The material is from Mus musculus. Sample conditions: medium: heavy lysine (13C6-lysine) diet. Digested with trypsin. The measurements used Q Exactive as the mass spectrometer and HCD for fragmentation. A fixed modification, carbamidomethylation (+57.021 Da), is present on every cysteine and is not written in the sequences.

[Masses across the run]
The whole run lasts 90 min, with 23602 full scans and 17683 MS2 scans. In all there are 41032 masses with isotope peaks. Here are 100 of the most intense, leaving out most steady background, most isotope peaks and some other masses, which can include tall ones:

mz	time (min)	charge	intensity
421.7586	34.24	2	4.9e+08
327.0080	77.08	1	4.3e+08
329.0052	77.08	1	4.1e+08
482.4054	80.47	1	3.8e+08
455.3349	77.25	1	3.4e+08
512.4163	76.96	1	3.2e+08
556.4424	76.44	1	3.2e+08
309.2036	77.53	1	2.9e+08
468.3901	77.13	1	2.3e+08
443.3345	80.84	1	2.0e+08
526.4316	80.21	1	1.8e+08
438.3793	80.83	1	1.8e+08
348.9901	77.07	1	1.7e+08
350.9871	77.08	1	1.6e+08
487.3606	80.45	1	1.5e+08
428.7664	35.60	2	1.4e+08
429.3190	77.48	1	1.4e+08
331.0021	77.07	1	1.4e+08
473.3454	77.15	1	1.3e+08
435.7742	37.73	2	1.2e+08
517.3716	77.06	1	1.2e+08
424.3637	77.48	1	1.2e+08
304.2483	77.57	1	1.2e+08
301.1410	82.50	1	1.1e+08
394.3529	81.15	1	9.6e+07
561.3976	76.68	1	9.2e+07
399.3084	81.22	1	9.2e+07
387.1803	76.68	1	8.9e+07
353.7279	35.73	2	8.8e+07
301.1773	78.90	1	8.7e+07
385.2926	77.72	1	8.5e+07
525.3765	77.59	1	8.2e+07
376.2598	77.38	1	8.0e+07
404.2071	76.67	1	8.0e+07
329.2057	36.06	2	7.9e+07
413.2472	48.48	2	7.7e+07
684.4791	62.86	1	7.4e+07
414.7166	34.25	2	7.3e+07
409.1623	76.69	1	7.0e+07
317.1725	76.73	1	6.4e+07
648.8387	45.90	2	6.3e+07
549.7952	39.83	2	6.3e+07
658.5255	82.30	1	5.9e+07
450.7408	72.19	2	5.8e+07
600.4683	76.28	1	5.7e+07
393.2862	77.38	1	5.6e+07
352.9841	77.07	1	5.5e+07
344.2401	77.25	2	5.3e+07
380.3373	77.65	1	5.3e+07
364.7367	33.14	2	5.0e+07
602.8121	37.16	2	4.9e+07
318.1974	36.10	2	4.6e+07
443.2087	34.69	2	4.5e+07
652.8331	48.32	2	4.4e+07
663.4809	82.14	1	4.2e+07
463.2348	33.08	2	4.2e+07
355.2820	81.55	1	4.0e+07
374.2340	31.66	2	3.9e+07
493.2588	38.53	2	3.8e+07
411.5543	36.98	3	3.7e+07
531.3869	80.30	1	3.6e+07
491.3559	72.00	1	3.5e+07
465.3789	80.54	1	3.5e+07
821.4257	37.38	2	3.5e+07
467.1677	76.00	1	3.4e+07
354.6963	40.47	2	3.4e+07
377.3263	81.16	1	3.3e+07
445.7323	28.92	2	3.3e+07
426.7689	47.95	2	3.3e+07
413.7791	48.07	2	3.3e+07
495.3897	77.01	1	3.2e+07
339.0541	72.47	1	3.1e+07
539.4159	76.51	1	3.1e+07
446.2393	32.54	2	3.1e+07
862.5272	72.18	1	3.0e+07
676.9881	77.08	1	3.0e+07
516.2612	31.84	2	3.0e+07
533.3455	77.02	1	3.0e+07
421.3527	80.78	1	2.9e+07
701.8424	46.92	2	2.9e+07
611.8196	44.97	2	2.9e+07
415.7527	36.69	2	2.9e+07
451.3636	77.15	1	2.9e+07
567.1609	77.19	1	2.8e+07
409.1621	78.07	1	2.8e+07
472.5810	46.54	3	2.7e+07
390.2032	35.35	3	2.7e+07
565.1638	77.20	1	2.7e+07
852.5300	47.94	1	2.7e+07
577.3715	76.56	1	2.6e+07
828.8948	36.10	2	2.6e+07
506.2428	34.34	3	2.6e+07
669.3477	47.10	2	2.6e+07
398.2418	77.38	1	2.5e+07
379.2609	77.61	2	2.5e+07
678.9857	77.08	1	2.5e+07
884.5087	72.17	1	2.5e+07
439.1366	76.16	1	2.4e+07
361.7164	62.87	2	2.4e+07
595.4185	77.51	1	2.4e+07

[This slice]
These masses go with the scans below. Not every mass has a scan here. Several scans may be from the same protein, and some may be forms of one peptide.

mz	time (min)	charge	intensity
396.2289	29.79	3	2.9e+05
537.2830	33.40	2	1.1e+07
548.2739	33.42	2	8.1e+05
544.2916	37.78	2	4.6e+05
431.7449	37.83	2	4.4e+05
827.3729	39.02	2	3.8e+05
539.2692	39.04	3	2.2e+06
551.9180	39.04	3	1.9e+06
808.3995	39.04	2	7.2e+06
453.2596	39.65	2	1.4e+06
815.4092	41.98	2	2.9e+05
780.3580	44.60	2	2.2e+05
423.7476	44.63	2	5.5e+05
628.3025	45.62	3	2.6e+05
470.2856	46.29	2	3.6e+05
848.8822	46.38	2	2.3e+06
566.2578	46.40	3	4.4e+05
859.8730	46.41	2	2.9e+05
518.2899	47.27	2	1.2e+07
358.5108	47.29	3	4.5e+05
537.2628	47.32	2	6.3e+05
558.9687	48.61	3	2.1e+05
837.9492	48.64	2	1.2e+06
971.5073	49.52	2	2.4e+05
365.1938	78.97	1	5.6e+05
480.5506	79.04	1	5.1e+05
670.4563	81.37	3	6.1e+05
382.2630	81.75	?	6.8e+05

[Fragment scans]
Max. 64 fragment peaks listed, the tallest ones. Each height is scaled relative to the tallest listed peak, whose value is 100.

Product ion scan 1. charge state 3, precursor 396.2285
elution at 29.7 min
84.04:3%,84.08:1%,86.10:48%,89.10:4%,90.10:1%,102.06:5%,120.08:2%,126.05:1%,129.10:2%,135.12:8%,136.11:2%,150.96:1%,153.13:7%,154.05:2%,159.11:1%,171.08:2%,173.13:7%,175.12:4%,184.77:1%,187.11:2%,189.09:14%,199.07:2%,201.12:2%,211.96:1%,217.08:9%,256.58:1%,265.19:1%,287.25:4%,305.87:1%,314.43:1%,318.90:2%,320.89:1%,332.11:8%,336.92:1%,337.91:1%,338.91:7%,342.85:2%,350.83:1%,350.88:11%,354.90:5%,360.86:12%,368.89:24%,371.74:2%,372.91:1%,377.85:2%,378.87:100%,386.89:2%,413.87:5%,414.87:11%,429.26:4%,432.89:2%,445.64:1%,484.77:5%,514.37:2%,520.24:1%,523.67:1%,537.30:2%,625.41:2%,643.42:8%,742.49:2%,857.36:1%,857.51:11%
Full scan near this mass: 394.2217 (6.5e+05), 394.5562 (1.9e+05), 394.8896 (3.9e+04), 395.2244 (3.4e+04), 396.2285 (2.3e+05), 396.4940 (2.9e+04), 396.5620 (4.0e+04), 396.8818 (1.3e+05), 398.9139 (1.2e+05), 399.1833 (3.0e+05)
Interpretation: LSEDVEQVK[Label:13C(6)]K[Label:13C(6)] (confident)
From: Syntaxin-1B (Stx1b, P61264)
Peak annotations: 84.04 = imm(E-H2O) | 86.10 = imm(L/I) | 102.06 = imm(E) | 135.12 = y1-H2O | 136.11 = y1-NH3 | 153.13 = y1 | 173.13 = a2 | 201.12 = b2 | 287.25 = y2 | 332.11 = int(SED) | 371.74 = y6²⁺ | 429.26 = y7²⁺ | 484.77 = y8-H2O²⁺ | 514.37 = y4 | 537.30 = y9²⁺ | 625.41 = y5-H2O | 643.42 = y5 | 742.49 = y6 | 857.51 = y7

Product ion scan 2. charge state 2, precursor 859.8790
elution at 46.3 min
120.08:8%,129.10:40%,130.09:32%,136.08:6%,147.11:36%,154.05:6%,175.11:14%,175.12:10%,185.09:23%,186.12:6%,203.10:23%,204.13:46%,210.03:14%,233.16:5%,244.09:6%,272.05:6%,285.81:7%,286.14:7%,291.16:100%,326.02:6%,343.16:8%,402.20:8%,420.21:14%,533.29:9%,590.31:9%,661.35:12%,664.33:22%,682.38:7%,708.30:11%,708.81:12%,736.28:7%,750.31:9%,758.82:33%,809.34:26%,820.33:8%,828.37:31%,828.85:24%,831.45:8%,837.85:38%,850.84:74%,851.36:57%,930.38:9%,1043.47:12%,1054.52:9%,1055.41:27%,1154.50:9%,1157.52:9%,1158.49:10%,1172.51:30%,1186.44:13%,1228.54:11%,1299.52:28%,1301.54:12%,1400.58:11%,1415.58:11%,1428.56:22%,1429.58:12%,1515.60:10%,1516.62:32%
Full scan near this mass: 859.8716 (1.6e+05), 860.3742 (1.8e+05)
Interpretation: TTTNEELEDMLESGK + a sodium ion in place of a proton (+21.982 Da) (site open) (probable)
From: Syntaxin-1B (Stx1b, P61264)
Peak annotations: 129.10 = y1-H2O | 130.09 = y1-NH3 | 147.11 = y1 | 175.11 = a2 | 185.09 = b2-H2O | 186.12 = y2-H2O | 203.10 = b2 | 204.13 = y2 | 244.09 = int(NE) | 286.14 = b3-H2O | 291.16 = y3 | 402.20 = y4-H2O | 420.21 = y4 | 533.29 = y5 | 664.33 = y6 | 708.30 = y12²⁺ | 750.31 = y13-NH3²⁺ | 758.82 = y13²⁺ | 809.34 = y14²⁺ | 851.36 = prec-NH3²⁺ | 930.38 = y8 | 1043.47 = y9 | 1055.41 = b9 | 1154.50 = y10-H2O | 1172.51 = y10 | 1186.44 = b10 | 1299.52 = b11 | 1301.54 = y11 | 1400.58 = a12 | 1415.58 = y12 | 1428.56 = b12 | 1515.60 = b13 | 1516.62 = y13

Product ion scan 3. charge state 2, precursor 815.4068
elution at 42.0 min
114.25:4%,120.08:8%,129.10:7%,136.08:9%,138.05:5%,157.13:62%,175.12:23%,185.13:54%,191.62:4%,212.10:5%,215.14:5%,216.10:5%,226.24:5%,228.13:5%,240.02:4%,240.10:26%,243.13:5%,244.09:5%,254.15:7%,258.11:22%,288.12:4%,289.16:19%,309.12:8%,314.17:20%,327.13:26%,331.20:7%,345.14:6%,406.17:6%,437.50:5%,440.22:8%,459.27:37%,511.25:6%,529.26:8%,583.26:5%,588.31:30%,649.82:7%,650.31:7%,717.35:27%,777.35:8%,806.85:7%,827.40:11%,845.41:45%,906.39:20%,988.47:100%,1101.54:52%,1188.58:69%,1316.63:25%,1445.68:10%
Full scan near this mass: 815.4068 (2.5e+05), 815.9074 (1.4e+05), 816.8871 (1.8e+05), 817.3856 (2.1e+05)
Interpretation: AIEQSIE[Methyl]QEEGLNR (probable)
From: Syntaxin-1B (Stx1b, P61264)
Peak annotations: 157.13 = a2 | 175.12 = y1 | 185.13 = b2 | 215.14 = int(IE-CO) | 216.10 = int(QS) | 228.13 = int(LN) | 240.10 = int(EQ-H2O) | 243.13 = int(IE) | 258.11 = int(EQ) | 289.16 = y2 | 314.17 = b3 | 327.13 = int(EQS-H2O) | 345.14 = int(EQS) | 459.27 = y4 | 511.25 = b5-H2O | 529.26 = b5 | 588.31 = y5 | 649.82 = y11-H2O²⁺ | 650.31 = y11-NH3²⁺ | 717.35 = y6 | 827.40 = y7-H2O | 845.41 = y7 | 988.47 = y8 | 1101.54 = y9 | 1188.58 = y10 | 1316.63 = y11 | 1445.68 = y12

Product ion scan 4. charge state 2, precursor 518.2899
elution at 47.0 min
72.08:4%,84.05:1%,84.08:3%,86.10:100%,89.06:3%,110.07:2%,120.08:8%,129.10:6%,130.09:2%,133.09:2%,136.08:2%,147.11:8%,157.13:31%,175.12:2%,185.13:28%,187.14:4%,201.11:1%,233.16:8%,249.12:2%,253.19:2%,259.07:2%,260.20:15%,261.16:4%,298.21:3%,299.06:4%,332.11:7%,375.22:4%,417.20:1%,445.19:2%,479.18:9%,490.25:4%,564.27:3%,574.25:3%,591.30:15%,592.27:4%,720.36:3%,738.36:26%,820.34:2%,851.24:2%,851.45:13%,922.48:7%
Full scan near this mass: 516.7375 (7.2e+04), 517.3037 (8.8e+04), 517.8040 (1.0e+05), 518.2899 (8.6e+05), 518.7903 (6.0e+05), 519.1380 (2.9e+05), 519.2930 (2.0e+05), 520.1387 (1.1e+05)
Interpretation: LAIFTDDIK (confident)
From: Syntaxin-1B (Stx1b, P61264)
Peak annotations: 84.08 = imm(K-NH3) | 86.10 = imm(L/I) | 120.08 = imm(F) | 129.10 = y1-H2O | 130.09 = y1-NH3 | 147.11 = y1 | 157.13 = a2 | 185.13 = b2 | 233.16 = int(IF-CO) | 249.12 = int(FT) | 260.20 = y2 | 261.16 = int(IF) | 298.21 = b3 | 332.11 = int(TDD) | 375.22 = y3 | 445.19 = int(TDDI) | 479.18 = int(FTDD) | 490.25 = y4 | 591.30 = y5 | 720.36 = y6-H2O | 738.36 = y6 | 851.45 = y7 | 922.48 = y8

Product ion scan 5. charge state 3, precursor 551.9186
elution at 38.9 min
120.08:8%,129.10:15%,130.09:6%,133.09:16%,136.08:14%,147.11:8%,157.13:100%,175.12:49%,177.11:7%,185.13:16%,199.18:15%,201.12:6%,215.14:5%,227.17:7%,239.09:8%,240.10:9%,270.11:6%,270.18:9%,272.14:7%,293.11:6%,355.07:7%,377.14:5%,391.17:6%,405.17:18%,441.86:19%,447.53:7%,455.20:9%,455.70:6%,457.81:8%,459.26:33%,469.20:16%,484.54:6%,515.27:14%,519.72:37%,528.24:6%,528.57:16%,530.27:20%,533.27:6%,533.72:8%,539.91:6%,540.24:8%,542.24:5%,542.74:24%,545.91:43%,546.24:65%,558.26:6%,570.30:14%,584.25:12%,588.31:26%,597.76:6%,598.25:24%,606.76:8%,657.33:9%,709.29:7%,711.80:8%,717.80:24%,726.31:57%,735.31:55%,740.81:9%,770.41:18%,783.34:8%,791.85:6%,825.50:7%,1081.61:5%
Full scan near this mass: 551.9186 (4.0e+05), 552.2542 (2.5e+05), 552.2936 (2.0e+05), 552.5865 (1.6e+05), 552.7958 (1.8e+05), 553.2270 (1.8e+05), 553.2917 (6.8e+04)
Interpretation: AIEQSIEQEEGLNR, carrying a calcium ion in place of two protons (+37.947 Da) at an undetermined site (possible)
From: Syntaxin-1B (Stx1b, P61264), if the peptide is right
Peak annotations: 157.13 = a2 | 175.12 = y1 | 185.13 = b2 | 201.12 = int(SI) | 272.14 = y2-NH3 | 447.53 = y11³⁺ | 459.26 = y4 | 528.24 = y13³⁺ | 545.91 = prec-H2O³⁺ | 546.24 = prec-NH3³⁺ | 570.30 = y5-H2O | 588.31 = y5 | 597.76 = y10-H2O²⁺ | 598.25 = y10-NH3²⁺ | 606.76 = y10²⁺ | 726.31 = y12-H2O²⁺ | 735.31 = y12²⁺ | 783.34 = y13-NH3²⁺ | 791.85 = y13²⁺

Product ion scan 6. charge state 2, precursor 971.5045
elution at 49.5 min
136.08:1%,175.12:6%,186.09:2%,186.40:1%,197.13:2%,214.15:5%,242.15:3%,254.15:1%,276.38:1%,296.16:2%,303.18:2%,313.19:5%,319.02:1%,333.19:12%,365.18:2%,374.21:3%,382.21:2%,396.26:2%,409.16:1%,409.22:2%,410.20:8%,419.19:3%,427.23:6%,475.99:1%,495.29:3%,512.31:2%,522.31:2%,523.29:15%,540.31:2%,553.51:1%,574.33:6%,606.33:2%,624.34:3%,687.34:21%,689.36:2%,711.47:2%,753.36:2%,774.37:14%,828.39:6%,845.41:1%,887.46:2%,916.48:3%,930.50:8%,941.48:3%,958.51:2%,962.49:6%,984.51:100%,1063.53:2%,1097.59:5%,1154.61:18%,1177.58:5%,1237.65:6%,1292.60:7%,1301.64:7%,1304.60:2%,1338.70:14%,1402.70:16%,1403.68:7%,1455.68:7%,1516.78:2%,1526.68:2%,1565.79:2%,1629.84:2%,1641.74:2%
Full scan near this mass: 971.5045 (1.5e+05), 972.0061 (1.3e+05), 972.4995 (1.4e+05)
Interpretation: QLANITM[Oxidation]GLPLSPAADSAR (confident)
From: WD repeat-containing protein 7 (Wdr7, Q920I9)
Peak annotations: 175.12 = y1 | 186.09 = int(AN) | 214.15 = a2 | 242.15 = b2 | 296.16 = b3-NH3 | 313.19 = b3 | 333.19 = y3 | 409.22 = b4-H2O | 410.20 = b4-NH3 | 419.19 = int(ITM[Oxidation]G) | 427.23 = b4 | 512.31 = a5 | 522.31 = b5-H2O | 523.29 = b5-NH3 | 540.31 = b5 | 624.34 = b6-NH3 | 687.34 = y7 | 774.37 = y8 | 828.39 = b8-NH3 | 845.41 = b8 | 887.46 = y9 | 930.50 = a9 | 941.48 = b9-NH3 | 958.51 = b9 | 962.49 = prec-H2O²⁺ | 984.51 = y10 | 1097.59 = y11 | 1154.61 = y12 | 1237.65 = b12-H2O | 1301.64 = y13 | 1338.70 = y14-CH4SO | 1402.70 = y14 | 1629.84 = y16
Probable co-eluting peptide: TSIDAYDNFDNISLAQR, 2+, precursor 971.96. Ions: 303.18 = y2 | 374.21 = y3 | 574.33 = y5 | 916.48 = y8 | 1455.68 = y12 | 1641.74 = y14

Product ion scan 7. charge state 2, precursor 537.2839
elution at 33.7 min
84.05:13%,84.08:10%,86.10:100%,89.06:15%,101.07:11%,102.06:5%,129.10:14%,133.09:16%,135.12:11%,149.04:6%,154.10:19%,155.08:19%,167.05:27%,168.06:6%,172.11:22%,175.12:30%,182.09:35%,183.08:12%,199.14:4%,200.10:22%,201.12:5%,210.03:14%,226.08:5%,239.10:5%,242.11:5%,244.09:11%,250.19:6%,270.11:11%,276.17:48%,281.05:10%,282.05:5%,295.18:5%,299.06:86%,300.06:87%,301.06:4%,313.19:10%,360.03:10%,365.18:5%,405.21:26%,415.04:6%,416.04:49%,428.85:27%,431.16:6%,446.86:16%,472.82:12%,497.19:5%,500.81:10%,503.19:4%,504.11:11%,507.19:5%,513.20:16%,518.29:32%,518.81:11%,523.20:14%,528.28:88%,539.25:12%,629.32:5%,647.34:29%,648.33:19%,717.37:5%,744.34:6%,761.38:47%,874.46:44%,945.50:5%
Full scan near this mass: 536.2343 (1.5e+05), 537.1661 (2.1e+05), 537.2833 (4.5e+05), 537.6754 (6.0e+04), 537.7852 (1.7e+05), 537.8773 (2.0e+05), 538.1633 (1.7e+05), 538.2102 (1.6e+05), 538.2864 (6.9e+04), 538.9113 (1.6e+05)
Interpretation: QALNEIETR (confident)
From: Syntaxin-1B (Stx1b, P61264)
Peak annotations: 84.05 = imm(E-H2O) | 86.10 = imm(L/I) | 101.07 = a1 | 102.06 = imm(E) | 172.11 = a2 | 175.12 = y1 | 182.09 = b2-H2O | 183.08 = b2-NH3 | 200.10 = b2 | 226.08 = int(NE-H2O) | 244.09 = int(NE) | 276.17 = y2 | 295.18 = b3-H2O | 313.19 = b3 | 405.21 = y3 | 518.29 = y4 | 528.28 = prec-H2O²⁺ | 539.25 = b5-NH3 | 629.32 = y5-H2O | 647.34 = y5 | 761.38 = y6 | 874.46 = y7 | 945.50 = y8

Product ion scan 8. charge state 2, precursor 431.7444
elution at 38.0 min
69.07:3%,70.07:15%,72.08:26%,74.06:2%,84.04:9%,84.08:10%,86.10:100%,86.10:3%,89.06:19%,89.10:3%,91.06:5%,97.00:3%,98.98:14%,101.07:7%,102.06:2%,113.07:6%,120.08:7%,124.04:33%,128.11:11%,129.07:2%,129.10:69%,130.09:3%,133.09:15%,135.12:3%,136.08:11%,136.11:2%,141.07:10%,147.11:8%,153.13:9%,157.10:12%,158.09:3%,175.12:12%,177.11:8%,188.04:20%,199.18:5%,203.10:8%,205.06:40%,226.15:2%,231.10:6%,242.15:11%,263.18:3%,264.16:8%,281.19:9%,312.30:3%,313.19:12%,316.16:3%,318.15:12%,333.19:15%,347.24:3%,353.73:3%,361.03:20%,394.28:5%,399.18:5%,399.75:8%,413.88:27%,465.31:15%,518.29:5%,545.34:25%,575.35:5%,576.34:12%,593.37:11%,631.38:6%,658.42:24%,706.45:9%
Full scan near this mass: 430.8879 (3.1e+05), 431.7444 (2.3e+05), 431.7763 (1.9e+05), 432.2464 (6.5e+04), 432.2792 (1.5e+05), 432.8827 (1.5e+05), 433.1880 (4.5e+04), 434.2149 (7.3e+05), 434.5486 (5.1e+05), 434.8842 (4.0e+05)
Interpretation: GM[Oxidation]LLVTGR (probable)
From: Glycogen debranching enzyme (Agl, F8VPN4)
Peak annotations: 72.08 = imm(V) | 74.06 = imm(T) | 86.10 = imm(L/I) | 141.07 = b2-CH4SO | 158.09 = y1-NH3 | 175.12 = y1 | 205.06 = b2 | 264.16 = y5-H2O²⁺ | 316.16 = y3-NH3 | 318.15 = b3 | 333.19 = y3 | 399.75 = prec-CH4SO²⁺ | 545.34 = y5 | 658.42 = y6

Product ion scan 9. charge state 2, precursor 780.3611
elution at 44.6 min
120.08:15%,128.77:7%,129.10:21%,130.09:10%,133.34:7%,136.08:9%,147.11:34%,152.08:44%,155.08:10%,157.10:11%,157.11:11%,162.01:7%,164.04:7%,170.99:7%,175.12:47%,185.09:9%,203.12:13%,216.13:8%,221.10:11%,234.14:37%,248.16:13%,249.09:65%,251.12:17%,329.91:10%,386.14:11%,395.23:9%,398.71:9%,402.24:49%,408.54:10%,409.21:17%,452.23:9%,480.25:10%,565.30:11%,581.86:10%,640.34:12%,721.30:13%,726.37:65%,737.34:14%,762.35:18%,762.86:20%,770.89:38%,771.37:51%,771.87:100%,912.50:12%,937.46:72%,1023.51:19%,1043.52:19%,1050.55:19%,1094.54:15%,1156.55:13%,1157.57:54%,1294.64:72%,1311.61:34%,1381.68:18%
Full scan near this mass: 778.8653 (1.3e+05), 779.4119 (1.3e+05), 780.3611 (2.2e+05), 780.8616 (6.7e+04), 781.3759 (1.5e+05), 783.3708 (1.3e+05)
Interpretation: M[Oxidation]TTCISLQEAFDK (confident)
From: WD repeat-containing protein 7 (Wdr7, Q920I9)
Peak annotations: 120.08 = imm(F) | 129.10 = y1-H2O | 130.09 = y1-NH3 | 147.11 = y1 | 185.09 = b2-CH4SO | 221.10 = a2 | 249.09 = b2 | 409.21 = y3 | 480.25 = y4 | 737.34 = y6 | 937.46 = y8 | 1050.55 = y9 | 1311.61 = y11

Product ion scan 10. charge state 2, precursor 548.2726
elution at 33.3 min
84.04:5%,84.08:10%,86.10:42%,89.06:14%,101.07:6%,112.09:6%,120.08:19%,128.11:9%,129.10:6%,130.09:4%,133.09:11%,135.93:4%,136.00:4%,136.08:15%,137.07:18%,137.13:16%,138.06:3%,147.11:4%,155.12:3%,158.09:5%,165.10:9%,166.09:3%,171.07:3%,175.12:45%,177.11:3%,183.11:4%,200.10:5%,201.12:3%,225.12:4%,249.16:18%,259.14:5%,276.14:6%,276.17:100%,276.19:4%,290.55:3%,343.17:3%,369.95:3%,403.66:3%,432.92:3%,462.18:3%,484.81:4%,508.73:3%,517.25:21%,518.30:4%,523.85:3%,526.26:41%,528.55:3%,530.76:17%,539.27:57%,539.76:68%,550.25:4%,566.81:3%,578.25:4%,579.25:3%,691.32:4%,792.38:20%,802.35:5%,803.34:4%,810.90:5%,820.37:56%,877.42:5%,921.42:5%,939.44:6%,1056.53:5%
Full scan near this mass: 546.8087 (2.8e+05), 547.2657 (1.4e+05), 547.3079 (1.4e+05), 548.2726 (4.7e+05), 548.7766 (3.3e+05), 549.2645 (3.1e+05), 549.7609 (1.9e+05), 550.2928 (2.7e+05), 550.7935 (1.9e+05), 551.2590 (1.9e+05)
Relative to scan 7, this peptide measures about 21.98 Da heavier. Recurring here: that scan's b2, y1, y2 and y4.
Interpretation: QALNEIETR + a sodium ion in place of a proton (+21.982 Da) (site open) (likely)
From: Syntaxin-1B (Stx1b, P61264), if the peptide is right
Peak annotations: 84.04 = imm(E-H2O) | 86.10 = imm(L/I) | 101.07 = a1 | 112.09 = imm(R-NH3) | 158.09 = y1-NH3 | 175.12 = y1 | 200.10 = b2 | 259.14 = y2-NH3 | 276.17 = y2 | 518.30 = y4 | 539.27 = prec-H2O²⁺ | 539.76 = prec-NH3²⁺ | 550.25 = a5 | 578.25 = b5 | 691.32 = b6 | 792.38 = a7 | 802.35 = b7-H2O | 803.34 = b7-NH3 | 820.37 = b7 | 921.42 = b8

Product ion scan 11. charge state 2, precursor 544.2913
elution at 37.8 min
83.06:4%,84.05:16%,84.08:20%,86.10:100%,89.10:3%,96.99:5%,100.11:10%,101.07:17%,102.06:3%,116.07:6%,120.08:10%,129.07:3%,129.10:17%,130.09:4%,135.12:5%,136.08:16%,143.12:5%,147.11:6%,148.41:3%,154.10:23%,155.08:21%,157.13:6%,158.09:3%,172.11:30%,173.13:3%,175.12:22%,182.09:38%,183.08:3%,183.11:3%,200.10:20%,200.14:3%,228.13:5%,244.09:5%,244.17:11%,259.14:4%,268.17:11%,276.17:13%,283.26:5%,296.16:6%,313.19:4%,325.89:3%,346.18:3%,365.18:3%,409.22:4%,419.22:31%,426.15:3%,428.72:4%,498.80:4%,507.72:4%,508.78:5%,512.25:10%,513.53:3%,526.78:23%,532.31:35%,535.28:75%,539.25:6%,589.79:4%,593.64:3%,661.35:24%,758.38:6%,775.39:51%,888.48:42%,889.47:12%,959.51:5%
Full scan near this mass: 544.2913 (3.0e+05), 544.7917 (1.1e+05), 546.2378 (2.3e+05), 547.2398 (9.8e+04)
Against scan 7, the neutral mass is about 14.01 Da heavier. The peaks in common include that scan's b2, b3, y1 and y2. Moved by the same mass: that scan's y3 to 419.22, y4 to 532.31, y5 to 661.35, y6 to 775.39, y7 to 888.48.
Interpretation: QALNEIE[Methyl]TR (probable)
From: Syntaxin-1B (Stx1b, P61264)
Peak annotations: 84.05 = imm(E-H2O) | 86.10 = imm(L/I) | 101.07 = a1 | 102.06 = imm(E) | 158.09 = y1-NH3 | 172.11 = a2 | 175.12 = y1 | 182.09 = b2-H2O | 183.08 = b2-NH3 | 200.10 = b2 | 200.14 = int(LN-CO) | 228.13 = int(LN) | 244.09 = int(NE) | 259.14 = y2-NH3 | 276.17 = y2 | 296.16 = b3-NH3 | 313.19 = b3 | 409.22 = b4-H2O | 419.22 = y3 | 532.31 = y4 | 535.28 = prec-H2O²⁺ | 539.25 = b5-NH3 | 661.35 = y5 | 758.38 = y6-NH3 | 775.39 = y6 | 888.48 = y7 | 959.51 = y8

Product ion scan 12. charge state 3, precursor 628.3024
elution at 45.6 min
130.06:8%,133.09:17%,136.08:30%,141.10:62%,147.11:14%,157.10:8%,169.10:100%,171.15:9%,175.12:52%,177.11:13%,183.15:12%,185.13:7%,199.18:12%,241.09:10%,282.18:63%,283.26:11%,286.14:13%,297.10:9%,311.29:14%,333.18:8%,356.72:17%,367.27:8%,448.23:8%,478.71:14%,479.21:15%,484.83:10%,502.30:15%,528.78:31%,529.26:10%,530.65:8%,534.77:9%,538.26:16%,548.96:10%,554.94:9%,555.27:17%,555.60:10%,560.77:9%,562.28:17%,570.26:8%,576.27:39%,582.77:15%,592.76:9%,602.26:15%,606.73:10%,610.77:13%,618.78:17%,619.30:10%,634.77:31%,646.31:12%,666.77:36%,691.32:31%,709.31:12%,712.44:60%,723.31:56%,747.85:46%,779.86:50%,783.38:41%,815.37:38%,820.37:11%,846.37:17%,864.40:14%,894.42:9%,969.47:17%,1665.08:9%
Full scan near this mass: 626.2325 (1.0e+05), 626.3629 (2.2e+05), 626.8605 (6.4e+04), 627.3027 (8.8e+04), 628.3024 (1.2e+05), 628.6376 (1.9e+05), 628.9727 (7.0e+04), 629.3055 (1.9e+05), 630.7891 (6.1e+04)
Interpretation: GVPALIENDQHM[Oxidation]NCIR (confident)
From: Glycogen debranching enzyme (Agl, F8VPN4)
Peak annotations: 157.10 = b2 | 175.12 = y1 | 282.18 = int(PAL) | 448.23 = y3 | 479.21 = y7-NH3²⁺ | 562.28 = y4 | 576.27 = y14³⁺ | 602.26 = y9²⁺ | 634.77 = y10-CH4SO²⁺ | 666.77 = y10²⁺ | 691.32 = y11-CH4SO²⁺ | 709.31 = y5 | 723.31 = y11²⁺ | 747.85 = y12-CH4SO²⁺ | 779.86 = y12²⁺ | 783.38 = y13-CH4SO²⁺ | 815.37 = y13²⁺ | 846.37 = y6

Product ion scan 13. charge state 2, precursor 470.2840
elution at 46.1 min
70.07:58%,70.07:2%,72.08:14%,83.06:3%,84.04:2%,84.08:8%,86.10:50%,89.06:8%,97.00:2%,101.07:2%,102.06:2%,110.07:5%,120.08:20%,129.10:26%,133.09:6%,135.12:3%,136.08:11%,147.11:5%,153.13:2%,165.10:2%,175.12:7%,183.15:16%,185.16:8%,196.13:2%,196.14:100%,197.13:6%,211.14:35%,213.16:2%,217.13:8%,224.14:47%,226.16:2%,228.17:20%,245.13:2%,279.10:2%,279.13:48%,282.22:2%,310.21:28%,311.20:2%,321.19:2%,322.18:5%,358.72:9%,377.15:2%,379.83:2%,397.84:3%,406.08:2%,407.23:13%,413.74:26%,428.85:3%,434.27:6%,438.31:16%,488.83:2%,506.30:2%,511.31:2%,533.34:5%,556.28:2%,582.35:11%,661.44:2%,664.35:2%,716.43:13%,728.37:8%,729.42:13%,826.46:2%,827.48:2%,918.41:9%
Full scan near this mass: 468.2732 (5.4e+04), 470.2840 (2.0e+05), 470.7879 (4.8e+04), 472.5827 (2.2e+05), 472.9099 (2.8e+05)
Interpretation: IPFASIASK[Label:13C(6)] (confident)
From: Glycogen debranching enzyme (Agl, F8VPN4)
Peak annotations: 70.07 = imm(P) | 86.10 = imm(L/I) | 120.08 = imm(F) | 135.12 = y1-H2O | 153.13 = y1 | 183.15 = a2 | 211.14 = b2 | 311.20 = y3 | 413.74 = y8²⁺ | 511.31 = y5 | 582.35 = y6 | 729.42 = y7 | 826.46 = y8

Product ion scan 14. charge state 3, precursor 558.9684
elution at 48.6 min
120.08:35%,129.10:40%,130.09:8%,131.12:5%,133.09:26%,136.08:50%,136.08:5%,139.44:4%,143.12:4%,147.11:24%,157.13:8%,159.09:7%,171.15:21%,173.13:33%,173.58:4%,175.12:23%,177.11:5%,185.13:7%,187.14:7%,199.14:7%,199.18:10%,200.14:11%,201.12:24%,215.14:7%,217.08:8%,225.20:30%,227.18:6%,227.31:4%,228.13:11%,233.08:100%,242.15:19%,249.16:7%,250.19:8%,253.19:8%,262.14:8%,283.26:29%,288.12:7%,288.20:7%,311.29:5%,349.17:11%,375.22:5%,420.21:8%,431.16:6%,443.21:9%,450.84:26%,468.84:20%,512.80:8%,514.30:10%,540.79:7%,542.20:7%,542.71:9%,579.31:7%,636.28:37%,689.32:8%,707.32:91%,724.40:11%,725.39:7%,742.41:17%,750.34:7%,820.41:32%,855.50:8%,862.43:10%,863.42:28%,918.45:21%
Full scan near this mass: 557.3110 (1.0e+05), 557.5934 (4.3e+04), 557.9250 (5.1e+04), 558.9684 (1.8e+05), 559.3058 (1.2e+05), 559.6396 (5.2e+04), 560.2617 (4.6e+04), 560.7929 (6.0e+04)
Interpretation: LQTLATNLLASEASDK (confident)
From: WD repeat-containing protein 7 (Wdr7, Q920I9)
Peak annotations: 129.10 = y1-H2O | 130.09 = y1-NH3 | 147.11 = y1 | 242.15 = b2 | 262.14 = y2 | 288.12 = int(ASE) | 349.17 = y3 | 420.21 = y4 | 636.28 = y6 | 707.32 = y7 | 724.40 = b7-H2O | 725.39 = b7-NH3 | 742.41 = b7 | 820.41 = y8 | 855.50 = b8

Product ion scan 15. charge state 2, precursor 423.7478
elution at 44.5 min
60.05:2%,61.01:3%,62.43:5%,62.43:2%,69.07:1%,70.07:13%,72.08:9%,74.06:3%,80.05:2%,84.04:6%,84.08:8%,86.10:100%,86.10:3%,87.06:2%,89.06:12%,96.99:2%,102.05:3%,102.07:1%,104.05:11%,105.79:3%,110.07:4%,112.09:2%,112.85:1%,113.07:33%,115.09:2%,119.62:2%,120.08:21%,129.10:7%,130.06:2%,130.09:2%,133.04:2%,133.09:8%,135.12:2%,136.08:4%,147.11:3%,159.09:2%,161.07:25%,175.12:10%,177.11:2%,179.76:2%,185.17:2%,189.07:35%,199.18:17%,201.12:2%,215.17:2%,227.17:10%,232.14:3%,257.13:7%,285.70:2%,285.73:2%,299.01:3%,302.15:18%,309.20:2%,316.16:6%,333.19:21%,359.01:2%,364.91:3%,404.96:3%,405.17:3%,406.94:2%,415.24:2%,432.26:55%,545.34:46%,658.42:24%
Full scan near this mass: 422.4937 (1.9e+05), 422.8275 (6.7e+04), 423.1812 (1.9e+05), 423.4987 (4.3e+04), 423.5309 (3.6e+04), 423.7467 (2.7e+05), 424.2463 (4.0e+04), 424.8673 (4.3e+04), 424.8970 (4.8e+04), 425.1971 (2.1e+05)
Against scan 8, the neutral mass is about 15.99 Da lighter. Shared peaks include scan 8's y1, y3, y5 and y6. Shifted by that mass: that scan's b2 to 189.07, b3 to 302.15.
Interpretation: GMLLVTGR (confident)
From: Glycogen debranching enzyme (Agl, F8VPN4)
Peak annotations: 72.08 = imm(V) | 74.06 = imm(T) | 86.10 = imm(L/I) | 104.05 = imm(M) | 112.09 = imm(R-NH3) | 161.07 = a2 | 175.12 = y1 | 189.07 = b2 | 199.18 = int(LL-CO) | 201.12 = int(VT) | 227.17 = int(LL) | 232.14 = y2 | 302.15 = b3 | 316.16 = y3-NH3 | 333.19 = y3 | 415.24 = b4 | 432.26 = y4 | 545.34 = y5 | 658.42 = y6

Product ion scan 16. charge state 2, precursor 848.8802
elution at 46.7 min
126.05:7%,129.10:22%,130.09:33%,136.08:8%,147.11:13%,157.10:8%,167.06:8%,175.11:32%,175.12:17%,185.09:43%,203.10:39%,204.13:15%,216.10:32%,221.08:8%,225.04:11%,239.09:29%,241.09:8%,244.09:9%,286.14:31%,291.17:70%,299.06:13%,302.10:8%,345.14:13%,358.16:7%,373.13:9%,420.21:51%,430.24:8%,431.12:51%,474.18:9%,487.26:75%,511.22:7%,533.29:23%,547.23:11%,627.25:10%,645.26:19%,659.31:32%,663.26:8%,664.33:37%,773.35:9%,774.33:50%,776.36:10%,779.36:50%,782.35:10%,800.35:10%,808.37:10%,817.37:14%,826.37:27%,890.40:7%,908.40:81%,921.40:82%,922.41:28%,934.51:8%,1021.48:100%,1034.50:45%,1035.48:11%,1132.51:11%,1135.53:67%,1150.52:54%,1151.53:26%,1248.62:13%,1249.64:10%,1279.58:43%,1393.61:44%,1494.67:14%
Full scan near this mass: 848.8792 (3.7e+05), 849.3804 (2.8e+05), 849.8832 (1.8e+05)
Relative to scan 2, this peptide measures about 22.00 Da lighter. The peaks in common include scan 2's b2, y1, y2, y3, y4, y5 and y6. Moved by the same mass: scan 2's y8 to 908.40, y9 to 1021.48, y10 to 1150.52, y12 to 1393.61.
Interpretation: TTTNEELEDMLESGK (confident)
From: Syntaxin-1B (Stx1b, P61264)
Peak annotations: 129.10 = y1-H2O | 130.09 = y1-NH3 | 147.11 = y1 | 175.11 = a2 | 185.09 = b2-H2O | 203.10 = b2 | 204.13 = y2 | 216.10 = int(TN) | 244.09 = int(NE) | 286.14 = b3-H2O | 291.17 = y3 | 345.14 = int(TNE) | 373.13 = int(NEE) | 420.21 = y4 | 474.18 = int(TNEE) | 533.29 = y5 | 547.23 = b5 | 664.33 = y6 | 779.36 = y7 | 890.40 = y8-H2O | 908.40 = y8 | 1021.48 = y9 | 1132.51 = y10-H2O | 1150.52 = y10 | 1279.58 = y11 | 1393.61 = y12 | 1494.67 = y13

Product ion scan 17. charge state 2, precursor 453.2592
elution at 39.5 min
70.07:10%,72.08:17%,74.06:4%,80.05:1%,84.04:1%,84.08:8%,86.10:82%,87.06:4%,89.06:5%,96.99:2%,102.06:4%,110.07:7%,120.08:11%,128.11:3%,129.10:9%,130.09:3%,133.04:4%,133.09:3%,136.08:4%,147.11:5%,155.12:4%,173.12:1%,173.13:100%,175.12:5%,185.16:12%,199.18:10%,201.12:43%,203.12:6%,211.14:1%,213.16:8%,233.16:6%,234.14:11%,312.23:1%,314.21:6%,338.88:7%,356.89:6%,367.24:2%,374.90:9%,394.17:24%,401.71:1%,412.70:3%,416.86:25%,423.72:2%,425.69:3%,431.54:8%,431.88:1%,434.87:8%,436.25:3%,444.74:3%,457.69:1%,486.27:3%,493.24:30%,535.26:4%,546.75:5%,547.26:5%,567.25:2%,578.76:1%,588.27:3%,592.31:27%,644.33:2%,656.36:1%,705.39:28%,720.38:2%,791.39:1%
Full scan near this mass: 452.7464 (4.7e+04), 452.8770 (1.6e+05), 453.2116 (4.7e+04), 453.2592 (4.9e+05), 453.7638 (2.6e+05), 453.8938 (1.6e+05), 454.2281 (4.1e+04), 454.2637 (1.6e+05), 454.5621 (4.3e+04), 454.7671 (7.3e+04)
Interpretation: SLLVVCSK (confident)
From: WD repeat-containing protein 7 (Wdr7, Q920I9)
Peak annotations: 72.08 = imm(V) | 84.08 = imm(K-NH3) | 86.10 = imm(L/I) | 129.10 = y1-H2O | 130.09 = y1-NH3 | 133.04 = imm(C(cam)) | 147.11 = y1 | 173.13 = a2 | 185.16 = int(LV-CO) | 201.12 = b2 | 213.16 = int(LV) | 234.14 = y2 | 312.23 = int(LVV) | 314.21 = b3 | 394.17 = y3 | 493.24 = y4 | 592.31 = y5 | 705.39 = y6

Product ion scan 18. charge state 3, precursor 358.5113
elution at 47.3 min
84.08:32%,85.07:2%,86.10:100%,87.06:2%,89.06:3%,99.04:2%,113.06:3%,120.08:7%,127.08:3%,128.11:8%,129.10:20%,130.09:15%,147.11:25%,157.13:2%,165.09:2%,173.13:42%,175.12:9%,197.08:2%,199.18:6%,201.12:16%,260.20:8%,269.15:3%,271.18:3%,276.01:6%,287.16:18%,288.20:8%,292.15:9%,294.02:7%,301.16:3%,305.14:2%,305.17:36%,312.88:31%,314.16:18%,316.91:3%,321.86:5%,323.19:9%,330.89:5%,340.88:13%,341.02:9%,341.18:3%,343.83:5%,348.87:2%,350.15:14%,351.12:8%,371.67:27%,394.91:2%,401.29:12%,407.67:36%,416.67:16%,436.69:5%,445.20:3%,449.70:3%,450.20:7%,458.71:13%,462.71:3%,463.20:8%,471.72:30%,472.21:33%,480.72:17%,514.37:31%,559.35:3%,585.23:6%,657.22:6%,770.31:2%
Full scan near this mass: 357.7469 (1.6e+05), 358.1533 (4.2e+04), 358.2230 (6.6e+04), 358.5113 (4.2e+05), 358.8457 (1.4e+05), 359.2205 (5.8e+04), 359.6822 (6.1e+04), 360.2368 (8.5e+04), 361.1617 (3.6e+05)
Interpretation: LAIFTDDIK with a calcium ion in place of two protons (+37.947 Da); the site is not settled (probable)
From: Syntaxin-1B (Stx1b, P61264)
Peak annotations: 84.08 = imm(K-NH3) | 86.10 = imm(L/I) | 120.08 = imm(F) | 129.10 = y1-H2O | 130.09 = y1-NH3 | 147.11 = y1 | 157.13 = a2 | 260.20 = y2 | 436.69 = y7-NH3²⁺ | 445.20 = y7²⁺ | 471.72 = y8-H2O²⁺ | 472.21 = y8-NH3²⁺ | 480.72 = y8²⁺

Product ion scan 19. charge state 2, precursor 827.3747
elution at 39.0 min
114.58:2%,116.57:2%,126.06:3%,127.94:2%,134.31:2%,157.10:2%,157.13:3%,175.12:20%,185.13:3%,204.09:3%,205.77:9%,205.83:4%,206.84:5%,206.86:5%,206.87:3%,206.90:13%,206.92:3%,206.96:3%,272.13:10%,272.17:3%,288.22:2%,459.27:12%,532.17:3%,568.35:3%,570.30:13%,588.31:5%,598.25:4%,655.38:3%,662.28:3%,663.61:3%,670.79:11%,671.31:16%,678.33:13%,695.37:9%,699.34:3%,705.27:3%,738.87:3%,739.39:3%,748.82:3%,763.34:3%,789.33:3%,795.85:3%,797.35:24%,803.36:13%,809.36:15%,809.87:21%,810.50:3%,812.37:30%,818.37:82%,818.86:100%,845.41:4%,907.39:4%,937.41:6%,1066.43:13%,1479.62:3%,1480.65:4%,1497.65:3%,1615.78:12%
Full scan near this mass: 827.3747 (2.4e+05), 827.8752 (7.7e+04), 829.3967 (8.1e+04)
Interpretation: not identified

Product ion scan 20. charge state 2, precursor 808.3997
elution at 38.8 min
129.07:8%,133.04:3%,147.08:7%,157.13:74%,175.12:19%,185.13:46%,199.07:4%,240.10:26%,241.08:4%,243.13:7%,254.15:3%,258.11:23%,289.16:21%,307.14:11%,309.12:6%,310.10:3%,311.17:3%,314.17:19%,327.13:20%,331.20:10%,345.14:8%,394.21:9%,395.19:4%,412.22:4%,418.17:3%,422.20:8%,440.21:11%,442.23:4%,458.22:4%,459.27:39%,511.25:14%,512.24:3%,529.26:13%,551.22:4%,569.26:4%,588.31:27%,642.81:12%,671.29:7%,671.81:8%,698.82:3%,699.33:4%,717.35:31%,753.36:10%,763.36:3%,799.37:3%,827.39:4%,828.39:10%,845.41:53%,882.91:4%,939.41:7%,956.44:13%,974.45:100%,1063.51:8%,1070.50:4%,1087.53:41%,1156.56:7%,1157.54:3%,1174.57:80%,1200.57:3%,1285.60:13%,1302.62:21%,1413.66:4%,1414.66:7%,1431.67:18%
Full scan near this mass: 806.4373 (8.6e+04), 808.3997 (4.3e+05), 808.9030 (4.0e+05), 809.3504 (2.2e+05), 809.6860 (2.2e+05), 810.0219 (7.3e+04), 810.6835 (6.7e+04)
Relative to scan 3, the neutral mass is about 14.01 Da lighter. The peaks in common include scan 3's b3, b5, y1, y2, y4, y5, y6 and y7. Shifted by that mass: scan 3's y8 to 974.45, y9 to 1087.53, y10 to 1174.57, y11 to 1302.62, y12 to 1431.67.
Interpretation: AIEQSIEQEEGLNR (confident)
From: Syntaxin-1B (Stx1b, P61264)
Peak annotations: 157.13 = a2 | 175.12 = y1 | 185.13 = b2 | 240.10 = int(EQ-H2O) | 243.13 = int(IE) | 258.11 = int(EQ) | 289.16 = y2 | 314.17 = b3 | 327.13 = int(EQS-H2O) | 345.14 = int(EQS) | 442.23 = b4 | 458.22 = int(IEQS) | 459.27 = y4 | 511.25 = b5-H2O | 512.24 = b5-NH3 | 529.26 = b5 | 588.31 = y5 | 642.81 = y11-H2O²⁺ | 717.35 = y6 | 827.39 = y7-H2O | 828.39 = y7-NH3 | 845.41 = y7 | 956.44 = y8-H2O | 974.45 = y8 | 1070.50 = y9-NH3 | 1087.53 = y9 | 1156.56 = y10-H2O | 1157.54 = b10 | 1174.57 = y10 | 1285.60 = y11-NH3 | 1302.62 = y11 | 1413.66 = y12-H2O | 1431.67 = y12

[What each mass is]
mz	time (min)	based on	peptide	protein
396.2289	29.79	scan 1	LSEDVEQVK[Label:13C(6)]K[Label:13C(6)]	Stx1b
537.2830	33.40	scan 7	QALNEIETR	Stx1b
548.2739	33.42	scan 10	QALNEIETR + a sodium ion in place of a proton (+21.982 Da) (site open) (uncertain)	Stx1b, if the peptide is right
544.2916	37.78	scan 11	QALNEIE[Methyl]TR	Stx1b
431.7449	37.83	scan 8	GM[Oxidation]LLVTGR	Agl
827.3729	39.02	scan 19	unknown	-
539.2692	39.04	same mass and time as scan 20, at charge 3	AIEQSIEQEEGLNR	Stx1b
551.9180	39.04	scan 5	AIEQSIEQEEGLNR, carrying a calcium ion in place of two protons (+37.947 Da) at an undetermined site (only a guess)	Stx1b, if the peptide is right
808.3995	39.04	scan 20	AIEQSIEQEEGLNR	Stx1b
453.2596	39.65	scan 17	SLLVVCSK	Wdr7
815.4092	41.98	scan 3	AIEQSIE[Methyl]QEEGLNR	Stx1b
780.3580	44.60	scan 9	M[Oxidation]TTCISLQEAFDK	Wdr7
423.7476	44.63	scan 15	GMLLVTGR	Agl
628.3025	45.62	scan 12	GVPALIENDQHM[Oxidation]NCIR	Agl
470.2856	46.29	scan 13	IPFASIASK[Label:13C(6)]	Agl
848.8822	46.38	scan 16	TTTNEELEDMLESGK	Stx1b
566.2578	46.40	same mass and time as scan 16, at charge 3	TTTNEELEDMLESGK	Stx1b
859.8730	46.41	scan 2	TTTNEELEDMLESGK + a sodium ion in place of a proton (+21.982 Da) (site open)	Stx1b
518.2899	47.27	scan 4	LAIFTDDIK	Stx1b
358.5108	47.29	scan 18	LAIFTDDIK with a calcium ion in place of two protons (+37.947 Da); the site is not settled	Stx1b
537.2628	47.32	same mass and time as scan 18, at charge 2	LAIFTDDIK + a calcium ion in place of two protons (+37.947 Da) (site open)	Stx1b
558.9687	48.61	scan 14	LQTLATNLLASEASDK	Wdr7
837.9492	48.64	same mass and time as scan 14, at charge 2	LQTLATNLLASEASDK	Wdr7
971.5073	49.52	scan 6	QLANITM[Oxidation]GLPLSPAADSAR	Wdr7
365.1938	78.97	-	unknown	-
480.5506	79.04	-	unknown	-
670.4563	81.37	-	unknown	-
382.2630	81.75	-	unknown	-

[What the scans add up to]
- Scans 1, 2, 3, 4, 7, 11, 16, 18 and 20: 5 peptides of Syntaxin-1B (Stx1b, P61264). These scans cover residues 46-55, 94-107, 158-181 and 189-197 of its 288 residues. Scans 5 and 10 may belong here too.
- Scans 6, 9, 14 and 17: 4 peptides of WD repeat-containing protein 7 (Wdr7, Q920I9). These scans cover residues 229-236, 373-385, 648-663 and 1234-1252 of its 1489 residues.
- Scans 8, 12, 13 and 15: 3 peptides of Glycogen debranching enzyme (Agl, F8VPN4). These scans cover residues 270-285, 890-898 and 1109-1116 of its 1532 residues.